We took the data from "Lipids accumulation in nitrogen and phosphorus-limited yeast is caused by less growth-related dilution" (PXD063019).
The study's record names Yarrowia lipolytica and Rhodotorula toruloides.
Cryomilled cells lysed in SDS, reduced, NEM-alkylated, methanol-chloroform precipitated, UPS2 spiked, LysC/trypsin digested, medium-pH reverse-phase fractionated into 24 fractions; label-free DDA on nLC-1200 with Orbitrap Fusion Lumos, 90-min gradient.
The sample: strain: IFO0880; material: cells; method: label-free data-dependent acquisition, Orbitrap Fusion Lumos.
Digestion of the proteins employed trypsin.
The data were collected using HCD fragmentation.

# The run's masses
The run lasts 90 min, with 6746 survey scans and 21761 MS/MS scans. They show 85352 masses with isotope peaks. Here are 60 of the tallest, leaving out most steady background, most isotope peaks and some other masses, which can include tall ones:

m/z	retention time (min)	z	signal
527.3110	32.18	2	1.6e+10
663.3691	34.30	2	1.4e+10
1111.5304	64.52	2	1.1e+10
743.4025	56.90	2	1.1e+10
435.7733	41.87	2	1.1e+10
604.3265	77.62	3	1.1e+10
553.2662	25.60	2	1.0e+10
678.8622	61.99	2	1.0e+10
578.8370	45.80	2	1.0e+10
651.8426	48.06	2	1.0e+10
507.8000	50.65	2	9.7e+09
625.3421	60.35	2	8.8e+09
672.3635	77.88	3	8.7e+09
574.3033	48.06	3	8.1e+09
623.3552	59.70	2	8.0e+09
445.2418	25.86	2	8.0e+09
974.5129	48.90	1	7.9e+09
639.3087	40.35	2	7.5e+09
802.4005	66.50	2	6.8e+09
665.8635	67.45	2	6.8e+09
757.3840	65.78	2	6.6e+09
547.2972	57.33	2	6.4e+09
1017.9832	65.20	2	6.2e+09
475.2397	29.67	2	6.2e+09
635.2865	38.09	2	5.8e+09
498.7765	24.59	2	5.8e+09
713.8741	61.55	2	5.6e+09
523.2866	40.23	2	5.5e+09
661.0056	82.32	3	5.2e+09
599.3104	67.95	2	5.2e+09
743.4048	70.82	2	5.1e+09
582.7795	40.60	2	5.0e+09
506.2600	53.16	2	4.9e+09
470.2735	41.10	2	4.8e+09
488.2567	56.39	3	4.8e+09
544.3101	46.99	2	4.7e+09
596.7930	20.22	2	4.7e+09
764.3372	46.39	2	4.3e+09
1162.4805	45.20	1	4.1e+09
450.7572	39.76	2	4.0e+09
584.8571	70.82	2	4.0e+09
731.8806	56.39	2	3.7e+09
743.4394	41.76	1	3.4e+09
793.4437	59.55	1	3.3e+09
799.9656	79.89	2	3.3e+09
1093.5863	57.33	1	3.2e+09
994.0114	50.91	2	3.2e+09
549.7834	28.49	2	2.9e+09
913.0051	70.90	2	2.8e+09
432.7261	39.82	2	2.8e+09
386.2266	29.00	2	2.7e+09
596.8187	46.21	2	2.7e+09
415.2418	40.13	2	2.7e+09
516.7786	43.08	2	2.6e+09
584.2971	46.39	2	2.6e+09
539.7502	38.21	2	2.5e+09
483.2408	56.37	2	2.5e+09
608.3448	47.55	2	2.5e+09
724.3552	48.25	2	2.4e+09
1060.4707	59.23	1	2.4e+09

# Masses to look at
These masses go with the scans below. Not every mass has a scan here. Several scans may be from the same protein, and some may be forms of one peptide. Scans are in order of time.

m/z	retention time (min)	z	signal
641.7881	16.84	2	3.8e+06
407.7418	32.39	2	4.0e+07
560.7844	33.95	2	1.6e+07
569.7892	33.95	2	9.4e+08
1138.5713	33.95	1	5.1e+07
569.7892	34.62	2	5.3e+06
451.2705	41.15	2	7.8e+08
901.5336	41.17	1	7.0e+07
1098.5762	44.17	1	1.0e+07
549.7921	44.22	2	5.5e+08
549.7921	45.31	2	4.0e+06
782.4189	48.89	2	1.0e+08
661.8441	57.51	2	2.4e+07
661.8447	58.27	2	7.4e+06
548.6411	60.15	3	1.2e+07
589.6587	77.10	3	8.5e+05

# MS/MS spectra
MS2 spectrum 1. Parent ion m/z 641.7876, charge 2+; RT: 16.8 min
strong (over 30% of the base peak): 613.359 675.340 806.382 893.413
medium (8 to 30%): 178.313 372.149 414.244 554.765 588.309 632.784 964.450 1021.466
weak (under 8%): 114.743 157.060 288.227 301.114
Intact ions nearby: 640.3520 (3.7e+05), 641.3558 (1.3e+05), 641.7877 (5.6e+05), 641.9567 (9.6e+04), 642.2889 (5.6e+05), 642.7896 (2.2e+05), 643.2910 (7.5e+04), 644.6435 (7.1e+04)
Sequences that fit: {"SSSGASMSSSPAAR": 0.99}
Protein: Nucleoporin protein Ndc1-Nup (AAT19DRAFT_15277, A0A2T0A6T4)
Explained peaks:
- 414.244: y(4)
- 588.309: y(6)
- 675.340: y(7)
- 806.382: y(8)
- 893.413: y(9)
- 964.450: y(10)
- 1021.466: y(11)
- 157.060: b(2)-H2O
- 301.114: b(4)-H2O
- 372.149: b(5)-H2O
- 632.784: p-H2O(2+)

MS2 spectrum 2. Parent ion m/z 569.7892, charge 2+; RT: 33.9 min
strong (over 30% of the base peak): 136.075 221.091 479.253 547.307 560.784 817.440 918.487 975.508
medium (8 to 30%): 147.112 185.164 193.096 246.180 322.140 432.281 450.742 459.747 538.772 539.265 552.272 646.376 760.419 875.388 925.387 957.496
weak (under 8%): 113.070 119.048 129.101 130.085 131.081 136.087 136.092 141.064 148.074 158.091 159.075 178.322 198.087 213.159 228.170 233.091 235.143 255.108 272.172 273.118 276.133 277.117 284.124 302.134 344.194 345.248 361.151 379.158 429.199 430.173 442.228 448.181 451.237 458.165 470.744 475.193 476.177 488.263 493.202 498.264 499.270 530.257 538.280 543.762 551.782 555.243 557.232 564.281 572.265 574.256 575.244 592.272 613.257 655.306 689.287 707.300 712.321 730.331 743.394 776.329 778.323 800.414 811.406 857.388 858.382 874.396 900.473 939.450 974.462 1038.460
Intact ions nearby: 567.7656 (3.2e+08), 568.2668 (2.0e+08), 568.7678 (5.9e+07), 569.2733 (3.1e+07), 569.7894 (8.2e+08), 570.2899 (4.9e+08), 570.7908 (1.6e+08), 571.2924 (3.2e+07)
Sequences that fit: {"YGTGNVDSVVK": 0.99}
Protein: Alanine--tRNA ligase (FGENESH: predicted gene_2.62, A0A0K3C8S3)
Explained peaks:
- 147.112: y(1)
- 246.180: y(2)
- 345.248: y(3)
- 432.281: y(4)
- 547.307: y(5)
- 646.376: y(6)
- 760.419: y(7)
- 817.440: y(8)
- 918.487: y(9)
- 459.747: y(9)(2+)
- 975.508: y(10)
- 221.091: b(2)
- 322.140: b(3)
- 379.158: b(4)
- 493.202: b(5)
- 592.272: b(6)
- 707.300: b(7)
- 129.101: y(1)-H2O
- 130.085: y(1)-NH3
- 228.170: y(2)-H2O
- 743.394: y(7)-NH3
- 800.414: y(8)-NH3
- 900.473: y(9)-H2O
- 450.742: y(9)-H2O(2+)
- 451.237: y(9)-NH3(2+)
- 957.496: y(10)-H2O
- 479.253: y(10)-H2O(2+)
- 361.151: b(4)-H2O
- 475.193: b(5)-H2O
- 476.177: b(5)-NH3
- 574.256: b(6)-H2O
- 575.244: b(6)-NH3
- 689.287: b(7)-H2O
- 875.388: b(9)-H2O
- 974.462: b(10)-H2O
- 193.096: a(2)
- 560.784: p-H2O(2+)
- 131.081: int. GT-CO
- 141.064: int. GT-H2O
- 159.075: int. GT
- 255.108: int. TGN-H2O
- 273.118: int. TGN
- 284.124: int. VDS-H2O
- 302.134: int. VDS
- 136.075: imm Y

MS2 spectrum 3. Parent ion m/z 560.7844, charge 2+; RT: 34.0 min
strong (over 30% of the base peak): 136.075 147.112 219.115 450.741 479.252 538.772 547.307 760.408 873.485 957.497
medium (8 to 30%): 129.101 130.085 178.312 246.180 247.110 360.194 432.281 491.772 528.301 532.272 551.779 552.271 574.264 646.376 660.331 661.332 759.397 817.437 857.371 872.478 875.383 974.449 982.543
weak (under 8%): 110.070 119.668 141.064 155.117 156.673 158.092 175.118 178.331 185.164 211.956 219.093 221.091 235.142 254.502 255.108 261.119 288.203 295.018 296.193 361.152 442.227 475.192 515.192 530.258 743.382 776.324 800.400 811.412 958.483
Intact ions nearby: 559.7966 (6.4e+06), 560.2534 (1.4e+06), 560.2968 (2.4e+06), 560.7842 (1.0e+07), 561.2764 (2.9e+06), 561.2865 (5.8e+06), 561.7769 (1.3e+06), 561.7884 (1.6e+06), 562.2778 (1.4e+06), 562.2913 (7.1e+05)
Against scan 2, this peptide measures about 18.01 Da lighter. The peaks in common include that scan's b(2), y(1), y(2), y(4), y(5), y(6), y(7) and y(8). Moved by the same mass, divided by the ion's charge: scan 2's b(4) to 361.152, b(5) to 475.192, b(6) to 574.264, y(9)(2+) to 450.741, y(10) to 957.497.
Sequences that fit: {"YGT(-18.01)GNVDSVVK": 0.90}
Protein: Alanine--tRNA ligase (FGENESH: predicted gene_2.62, A0A0K3C8S3)
Explained peaks:
- 147.112: y(1)
- 246.180: y(2)
- 432.281: y(4)
- 547.307: y(5)
- 646.376: y(6)
- 760.408: y(7)
- 817.437: y(8)
- 450.741: y(9)(2+)
- 957.497: y(10)
- 479.252: y(10)(2+)
- 221.091: b(2)
- 361.152: b(4)
- 475.192: b(5)
- 574.264: b(6)
- 776.324: b(8)
- 875.383: b(9)
- 974.449: b(10)
- 129.101: y(1)-H2O
- 130.085: y(1)-NH3
- 743.382: y(7)-NH3
- 800.400: y(8)-NH3
- 442.227: y(9)-NH3(2+)
- 857.371: b(9)-H2O
- 551.779: p-H2O(2+)
- 552.271: p-NH3(2+)
- 141.064: int. GT(-18.01)
- 255.108: int. T(-18.01)GN
- 136.075: imm Y

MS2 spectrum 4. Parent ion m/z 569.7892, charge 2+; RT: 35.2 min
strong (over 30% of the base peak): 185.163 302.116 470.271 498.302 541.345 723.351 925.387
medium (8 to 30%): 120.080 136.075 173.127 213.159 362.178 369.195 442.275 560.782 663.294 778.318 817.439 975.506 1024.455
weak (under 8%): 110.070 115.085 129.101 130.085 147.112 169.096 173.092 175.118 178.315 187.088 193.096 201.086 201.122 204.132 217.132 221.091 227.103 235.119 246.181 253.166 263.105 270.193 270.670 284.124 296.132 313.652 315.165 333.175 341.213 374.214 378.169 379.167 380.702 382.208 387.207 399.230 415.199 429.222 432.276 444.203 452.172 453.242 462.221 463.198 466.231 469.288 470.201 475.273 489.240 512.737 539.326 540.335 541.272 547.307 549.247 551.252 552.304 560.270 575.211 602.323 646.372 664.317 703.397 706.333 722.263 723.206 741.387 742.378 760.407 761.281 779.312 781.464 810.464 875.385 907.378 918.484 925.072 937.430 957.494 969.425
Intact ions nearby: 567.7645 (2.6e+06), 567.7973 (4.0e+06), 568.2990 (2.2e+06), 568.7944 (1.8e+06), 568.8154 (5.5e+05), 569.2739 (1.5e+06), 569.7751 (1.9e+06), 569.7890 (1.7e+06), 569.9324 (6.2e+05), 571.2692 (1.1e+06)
Same precursor as scan 2. The peaks in common include scan 2's y(2), y(4), y(5), y(6), y(7), y(8), y(9) and y(10).
Sequences that fit: {"YGTGNVDSVVK": 0.90}
Protein: Alanine--tRNA ligase (FGENESH: predicted gene_2.62, A0A0K3C8S3)
Explained peaks:
- 147.112: y(1)
- 246.181: y(2)
- 432.276: y(4)
- 547.307: y(5)
- 646.372: y(6)
- 760.407: y(7)
- 817.439: y(8)
- 918.484: y(9)
- 975.506: y(10)
- 221.091: b(2)
- 129.101: y(1)-H2O
- 130.085: y(1)-NH3
- 957.494: y(10)-H2O
- 875.385: b(9)-H2O
- 193.096: a(2)
- 560.782: p-H2O(2+)
- 136.075: imm Y

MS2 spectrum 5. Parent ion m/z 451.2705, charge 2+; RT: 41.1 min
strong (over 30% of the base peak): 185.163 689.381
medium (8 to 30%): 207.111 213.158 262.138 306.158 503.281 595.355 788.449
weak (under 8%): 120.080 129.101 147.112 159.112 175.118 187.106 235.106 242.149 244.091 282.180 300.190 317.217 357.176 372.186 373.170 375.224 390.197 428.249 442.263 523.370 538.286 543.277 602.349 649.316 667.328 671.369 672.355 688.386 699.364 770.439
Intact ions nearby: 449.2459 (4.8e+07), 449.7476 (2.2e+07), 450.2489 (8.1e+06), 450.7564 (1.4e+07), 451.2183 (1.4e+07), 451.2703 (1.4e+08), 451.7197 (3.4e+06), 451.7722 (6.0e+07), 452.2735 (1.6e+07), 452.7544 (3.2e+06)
Sequences that fit: {"LVSVLQDK": 0.99}
Protein: Alanine--tRNA ligase (FGENESH: predicted gene_2.62, A0A0K3C8S3)
Explained peaks:
- 147.112: y(1)
- 262.138: y(2)
- 390.197: y(3)
- 503.281: y(4)
- 602.349: y(5)
- 689.381: y(6)
- 788.449: y(7)
- 213.158: b(2)
- 300.190: b(3)
- 129.101: y(1)-H2O
- 372.186: y(3)-H2O
- 373.170: y(3)-NH3
- 671.369: y(6)-H2O
- 672.355: y(6)-NH3
- 770.439: y(7)-H2O
- 282.180: b(3)-H2O
- 185.163: a(2)
- 442.263: p-H2O(2+)
- 159.112: int. VS-CO
- 187.106: int. VS
- 242.149: int. LQ
- 244.091: int. QD
- 357.176: int. LQD
- 428.249: int. SVLQ

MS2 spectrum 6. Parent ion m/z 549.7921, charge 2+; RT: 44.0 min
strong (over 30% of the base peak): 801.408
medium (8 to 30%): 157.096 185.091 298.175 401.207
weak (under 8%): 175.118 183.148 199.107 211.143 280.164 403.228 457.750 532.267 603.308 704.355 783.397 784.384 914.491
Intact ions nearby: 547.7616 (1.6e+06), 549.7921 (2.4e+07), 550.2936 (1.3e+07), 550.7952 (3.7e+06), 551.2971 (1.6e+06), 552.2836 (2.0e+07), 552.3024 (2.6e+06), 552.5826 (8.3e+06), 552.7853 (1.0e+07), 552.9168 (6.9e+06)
Sequences that fit: {"SPIPTAELDR": 0.99}
Protein: Alanine--tRNA ligase (FGENESH: predicted gene_2.62, A0A0K3C8S3)
Explained peaks:
- 175.118: y(1)
- 403.228: y(3)
- 532.267: y(4)
- 603.308: y(5)
- 704.355: y(6)
- 801.408: y(7)
- 401.207: y(7)(2+)
- 914.491: y(8)
- 457.750: y(8)(2+)
- 185.091: b(2)
- 298.175: b(3)
- 783.397: y(7)-H2O
- 784.384: y(7)-NH3
- 280.164: b(3)-H2O
- 157.096: a(2)
- 183.148: int. PI-CO
- 199.107: int. PT
- 211.143: int. PI

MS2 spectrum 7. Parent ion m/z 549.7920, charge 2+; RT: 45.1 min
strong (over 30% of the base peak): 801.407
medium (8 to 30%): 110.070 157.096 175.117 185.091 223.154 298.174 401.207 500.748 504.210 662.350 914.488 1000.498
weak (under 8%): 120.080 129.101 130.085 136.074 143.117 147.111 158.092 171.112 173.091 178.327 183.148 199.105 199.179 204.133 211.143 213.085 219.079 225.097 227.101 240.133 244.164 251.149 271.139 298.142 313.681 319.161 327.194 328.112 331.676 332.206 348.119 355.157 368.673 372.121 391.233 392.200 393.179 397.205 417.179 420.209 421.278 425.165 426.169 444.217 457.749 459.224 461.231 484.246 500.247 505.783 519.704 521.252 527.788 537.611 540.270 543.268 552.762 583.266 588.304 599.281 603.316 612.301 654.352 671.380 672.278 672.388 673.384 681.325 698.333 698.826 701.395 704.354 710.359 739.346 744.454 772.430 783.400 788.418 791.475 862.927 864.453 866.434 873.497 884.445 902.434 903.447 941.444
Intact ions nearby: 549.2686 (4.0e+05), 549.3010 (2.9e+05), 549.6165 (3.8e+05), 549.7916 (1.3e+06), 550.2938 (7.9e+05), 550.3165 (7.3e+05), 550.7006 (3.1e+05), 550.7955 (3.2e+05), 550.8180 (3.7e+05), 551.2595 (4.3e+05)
Same precursor as scan 6. Recurring here: scan 6's b(2), b(3), y(1), y(6), y(7), y(7)(2+), y(8) and y(8)(2+).
Sequences that fit: {"SPIPTAELDR": 0.99}
Protein: Alanine--tRNA ligase (FGENESH: predicted gene_2.62, A0A0K3C8S3)
Explained peaks:
- 175.117: y(1)
- 704.354: y(6)
- 801.407: y(7)
- 401.207: y(7)(2+)
- 914.488: y(8)
- 457.749: y(8)(2+)
- 185.091: b(2)
- 298.174: b(3)
- 158.092: y(1)-NH3
- 783.400: y(7)-H2O
- 392.200: y(7)-H2O(2+)
- 157.096: a(2)

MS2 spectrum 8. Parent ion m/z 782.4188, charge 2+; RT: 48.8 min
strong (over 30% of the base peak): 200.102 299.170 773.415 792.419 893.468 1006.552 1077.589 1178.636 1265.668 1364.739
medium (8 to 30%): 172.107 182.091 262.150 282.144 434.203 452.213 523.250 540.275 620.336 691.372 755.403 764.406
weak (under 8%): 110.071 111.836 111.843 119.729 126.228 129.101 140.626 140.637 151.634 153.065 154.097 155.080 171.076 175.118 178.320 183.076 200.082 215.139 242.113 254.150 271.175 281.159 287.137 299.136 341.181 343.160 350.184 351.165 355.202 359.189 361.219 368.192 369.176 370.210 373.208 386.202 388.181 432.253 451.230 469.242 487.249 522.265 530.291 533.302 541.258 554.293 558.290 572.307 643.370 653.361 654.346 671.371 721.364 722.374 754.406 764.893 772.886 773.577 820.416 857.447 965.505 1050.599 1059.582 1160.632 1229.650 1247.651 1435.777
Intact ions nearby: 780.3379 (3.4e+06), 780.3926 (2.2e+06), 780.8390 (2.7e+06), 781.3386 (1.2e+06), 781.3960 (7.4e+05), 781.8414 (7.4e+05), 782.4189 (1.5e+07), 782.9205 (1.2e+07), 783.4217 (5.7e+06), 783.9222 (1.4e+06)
Sequences that fit: {"QAVSTALTTASTAVSR": 0.99}
Protein: Nucleoporin protein Ndc1-Nup (AAT19DRAFT_15277, A0A2T0A6T4)
Explained peaks:
- 175.118: y(1)
- 262.150: y(2)
- 361.219: y(3)
- 432.253: y(4)
- 533.302: y(5)
- 620.336: y(6)
- 691.372: y(7)
- 792.419: y(8)
- 893.468: y(9)
- 1006.552: y(10)
- 1077.589: y(11)
- 1178.636: y(12)
- 1265.668: y(13)
- 1364.739: y(14)
- 1435.777: y(15)
- 200.102: b(2)
- 299.170: b(3)
- 386.202: b(4)
- 487.249: b(5)
- 558.290: b(6)
- 671.371: b(7)
- 1059.582: y(11)-H2O
- 530.291: y(11)-H2O(2+)
- 1160.632: y(12)-H2O
- 1247.651: y(13)-H2O
- 182.091: b(2)-H2O
- 183.076: b(2)-NH3
- 281.159: b(3)-H2O
- 282.144: b(3)-NH3
- 368.192: b(4)-H2O
- 369.176: b(4)-NH3
- 469.242: b(5)-H2O
- 540.275: b(6)-H2O
- 541.258: b(6)-NH3
- 653.361: b(7)-H2O
- 654.346: b(7)-NH3
- 754.406: b(8)-H2O
- 172.107: a(2)
- 271.175: a(3)
- 773.415: p-H2O(2+)
- 215.139: int. LT
- 359.189: int. AVST
- 373.208: int. STAL

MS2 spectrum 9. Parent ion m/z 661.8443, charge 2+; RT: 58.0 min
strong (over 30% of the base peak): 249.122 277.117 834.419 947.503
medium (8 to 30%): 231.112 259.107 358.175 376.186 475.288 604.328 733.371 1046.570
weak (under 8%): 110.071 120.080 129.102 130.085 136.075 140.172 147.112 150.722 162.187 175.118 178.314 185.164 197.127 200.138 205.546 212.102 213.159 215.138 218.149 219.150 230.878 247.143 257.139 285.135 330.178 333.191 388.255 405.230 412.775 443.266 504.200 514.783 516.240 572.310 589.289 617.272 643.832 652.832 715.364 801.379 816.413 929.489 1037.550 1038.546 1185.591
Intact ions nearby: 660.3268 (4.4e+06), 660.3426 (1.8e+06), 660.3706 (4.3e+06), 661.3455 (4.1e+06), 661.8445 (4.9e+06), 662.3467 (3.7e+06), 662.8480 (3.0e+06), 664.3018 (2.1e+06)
Sequences that fit: {"EFVITEESGIAK": 0.99}
Protein: Alanine--tRNA ligase (FGENESH: predicted gene_2.62, A0A0K3C8S3)
Explained peaks:
- 147.112: y(1)
- 218.149: y(2)
- 388.255: y(4)
- 475.288: y(5)
- 604.328: y(6)
- 733.371: y(7)
- 834.419: y(8)
- 947.503: y(9)
- 1046.570: y(10)
- 277.117: b(2)
- 376.186: b(3)
- 129.102: y(1)-H2O
- 130.085: y(1)-NH3
- 200.138: y(2)-H2O
- 715.364: y(7)-H2O
- 816.413: y(8)-H2O
- 929.489: y(9)-H2O
- 514.783: y(10)-H2O(2+)
- 259.107: b(2)-H2O
- 358.175: b(3)-H2O
- 572.310: b(5)-H2O
- 249.122: a(2)
- 652.832: p-H2O(2+)
- 185.164: int. VI-CO
- 197.127: int. IT-H2O
- 213.159: int. VI
- 215.138: int. IT
- 219.150: int. FV-CO
- 247.143: int. FV
- 120.080: imm F

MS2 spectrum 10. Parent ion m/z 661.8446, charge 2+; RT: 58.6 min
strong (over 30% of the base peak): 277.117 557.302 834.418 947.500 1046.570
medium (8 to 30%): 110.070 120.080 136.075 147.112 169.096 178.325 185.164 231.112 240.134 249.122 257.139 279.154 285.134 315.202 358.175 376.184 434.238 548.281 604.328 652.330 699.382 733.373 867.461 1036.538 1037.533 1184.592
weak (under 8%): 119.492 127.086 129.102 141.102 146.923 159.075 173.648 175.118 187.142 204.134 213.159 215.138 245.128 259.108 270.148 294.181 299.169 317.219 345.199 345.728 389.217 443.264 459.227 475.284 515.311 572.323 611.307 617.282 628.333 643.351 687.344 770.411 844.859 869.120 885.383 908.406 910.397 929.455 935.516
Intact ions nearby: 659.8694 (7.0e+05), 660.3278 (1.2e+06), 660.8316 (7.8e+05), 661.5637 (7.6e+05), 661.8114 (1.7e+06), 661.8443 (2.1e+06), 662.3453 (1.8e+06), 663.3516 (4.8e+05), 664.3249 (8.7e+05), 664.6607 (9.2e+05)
The same precursor as scan 9. The peaks in common include scan 9's b(3), y(1), y(5), y(6), y(7), y(8), y(9) and y(10).
Sequences that fit: {"EFVITEESGIAK": 0.99}
Protein: Alanine--tRNA ligase (FGENESH: predicted gene_2.62, A0A0K3C8S3)
Explained peaks:
- 147.112: y(1)
- 475.284: y(5)
- 604.328: y(6)
- 733.373: y(7)
- 834.418: y(8)
- 947.500: y(9)
- 1046.570: y(10)
- 277.117: b(2)
- 376.184: b(3)
- 129.102: y(1)-H2O
- 259.108: b(2)-H2O
- 358.175: b(3)-H2O
- 249.122: a(2)
- 185.164: int. VI-CO
- 187.142: int. IT-CO
- 213.159: int. VI
- 215.138: int. IT
- 120.080: imm F

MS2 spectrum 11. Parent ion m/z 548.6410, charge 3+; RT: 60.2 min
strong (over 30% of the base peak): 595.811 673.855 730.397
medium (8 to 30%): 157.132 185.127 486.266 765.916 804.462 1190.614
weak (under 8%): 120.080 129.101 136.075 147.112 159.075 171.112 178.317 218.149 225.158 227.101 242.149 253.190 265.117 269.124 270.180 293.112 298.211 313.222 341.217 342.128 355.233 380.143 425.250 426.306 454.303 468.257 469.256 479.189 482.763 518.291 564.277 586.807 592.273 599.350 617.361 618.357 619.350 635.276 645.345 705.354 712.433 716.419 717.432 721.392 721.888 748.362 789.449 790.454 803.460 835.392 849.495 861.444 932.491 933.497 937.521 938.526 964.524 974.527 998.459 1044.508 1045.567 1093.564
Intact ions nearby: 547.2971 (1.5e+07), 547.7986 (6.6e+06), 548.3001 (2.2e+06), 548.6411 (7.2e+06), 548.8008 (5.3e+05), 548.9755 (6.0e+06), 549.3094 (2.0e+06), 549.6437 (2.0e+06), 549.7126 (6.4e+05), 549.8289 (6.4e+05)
Sequences that fit: {"LALGVPEDHIIPGNAK": 0.99}
Protein: Alanine--tRNA ligase (FGENESH: predicted gene_2.62, A0A0K3C8S3)
Explained peaks:
- 147.112: y(1)
- 218.149: y(2)
- 486.266: y(5)
- 599.350: y(6)
- 712.433: y(7)
- 849.495: y(8)
- 425.250: y(8)(2+)
- 964.524: y(9)
- 482.763: y(9)(2+)
- 1093.564: y(10)
- 1190.614: y(11)
- 595.811: y(11)(2+)
- 645.345: y(12)(2+)
- 673.855: y(13)(2+)
- 730.397: y(14)(2+)
- 765.916: y(15)(2+)
- 185.127: b(2)
- 298.211: b(3)
- 355.233: b(4)
- 454.303: b(5)
- 1045.567: b(10)
- 129.101: y(1)-H2O
- 586.807: y(11)-H2O(2+)
- 721.392: y(14)-H2O(2+)
- 721.888: y(14)-NH3(2+)
- 619.350: b(12)-H2O(2+)
- 157.132: a(2)
- 426.306: a(5)
- 171.112: int. LG
- 227.101: int. PE
- 242.149: int. ALG
- 269.124: int. PGN
- 270.180: int. LGV
- 341.217: int. ALGV
- 342.128: int. PED
- 479.189: int. PEDH
- 592.273: int. PEDHI
- 705.354: int. PEDHII

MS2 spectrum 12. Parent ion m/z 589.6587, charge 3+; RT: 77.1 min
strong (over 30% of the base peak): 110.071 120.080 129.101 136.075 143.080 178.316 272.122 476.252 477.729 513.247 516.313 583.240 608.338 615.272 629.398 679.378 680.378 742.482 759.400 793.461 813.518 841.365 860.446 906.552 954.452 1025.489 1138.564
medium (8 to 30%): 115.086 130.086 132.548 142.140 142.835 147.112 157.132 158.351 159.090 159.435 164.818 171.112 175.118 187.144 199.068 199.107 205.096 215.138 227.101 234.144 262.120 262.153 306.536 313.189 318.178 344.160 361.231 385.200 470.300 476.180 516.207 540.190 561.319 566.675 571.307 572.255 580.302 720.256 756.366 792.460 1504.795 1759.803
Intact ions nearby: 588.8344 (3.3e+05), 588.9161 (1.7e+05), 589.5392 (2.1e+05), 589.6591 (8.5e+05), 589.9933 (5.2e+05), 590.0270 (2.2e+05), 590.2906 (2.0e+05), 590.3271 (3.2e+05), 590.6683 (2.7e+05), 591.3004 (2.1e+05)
Sequences that fit: {"RDEDVPELAILGLQAK": 0.99}
Protein: NAD(+) diphosphatase (FGENESH: predicted gene_2.462, A0A0K3C9V2)
Explained peaks:
- 147.112: y(1)
- 516.313: y(5)
- 629.398: y(6)
- 742.482: y(7)
- 813.518: y(8)
- 516.207: b(4)
- 615.272: b(5)
- 841.365: b(7)
- 954.452: b(8)
- 477.729: b(8)(2+)
- 1025.489: b(9)
- 513.247: b(9)(2+)
- 1138.564: b(10)
- 129.101: y(1)-H2O
- 130.086: y(1)-NH3
- 313.189: int. LQA

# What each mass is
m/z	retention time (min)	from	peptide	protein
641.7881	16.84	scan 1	SSSGASMSSSPAAR	Nucleoporin protein Ndc1-Nup (A0A2T0A6T4)
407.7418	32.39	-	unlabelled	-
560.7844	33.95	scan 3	YGT(-18.01)GNVDSVVK	Alanine--tRNA ligase (A0A0K3C8S3)
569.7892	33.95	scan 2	YGTGNVDSVVK	Alanine--tRNA ligase (A0A0K3C8S3)
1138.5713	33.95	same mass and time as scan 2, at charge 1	YGTGNVDSVVK	Alanine--tRNA ligase (A0A0K3C8S3)
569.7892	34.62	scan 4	YGTGNVDSVVK	Alanine--tRNA ligase (A0A0K3C8S3)
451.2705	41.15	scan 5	LVSVLQDK	Alanine--tRNA ligase (A0A0K3C8S3)
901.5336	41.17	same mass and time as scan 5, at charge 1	LVSVLQDK	Alanine--tRNA ligase (A0A0K3C8S3)
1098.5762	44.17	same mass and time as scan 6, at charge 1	SPIPTAELDR	Alanine--tRNA ligase (A0A0K3C8S3)
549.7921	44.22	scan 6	SPIPTAELDR	Alanine--tRNA ligase (A0A0K3C8S3)
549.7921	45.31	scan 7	SPIPTAELDR	Alanine--tRNA ligase (A0A0K3C8S3)
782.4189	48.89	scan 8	QAVSTALTTASTAVSR	Nucleoporin protein Ndc1-Nup (A0A2T0A6T4)
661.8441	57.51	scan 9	EFVITEESGIAK	Alanine--tRNA ligase (A0A0K3C8S3)
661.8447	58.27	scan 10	EFVITEESGIAK	Alanine--tRNA ligase (A0A0K3C8S3)
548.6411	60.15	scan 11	LALGVPEDHIIPGNAK	Alanine--tRNA ligase (A0A0K3C8S3)
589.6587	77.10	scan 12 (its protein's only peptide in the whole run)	RDEDVPELAILGLQAK	NAD(+) diphosphatase (A0A0K3C9V2) (rests on one peptide)

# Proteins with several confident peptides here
- Scans 1 and 8: 2 peptides of Nucleoporin protein Ndc1-Nup (AAT19DRAFT_15277, A0A2T0A6T4). These scans cover residues 399-412 and 479-494 of its 684 residues.
- Scans 2, 3, 4, 5, 6, 7, 9, 10 and 11: 5 peptides of Alanine--tRNA ligase (FGENESH: predicted gene_2.62, A0A0K3C8S3). These scans cover residues 162-177, 252-259, 497-507, 644-653 and 738-749 of its 957 residues.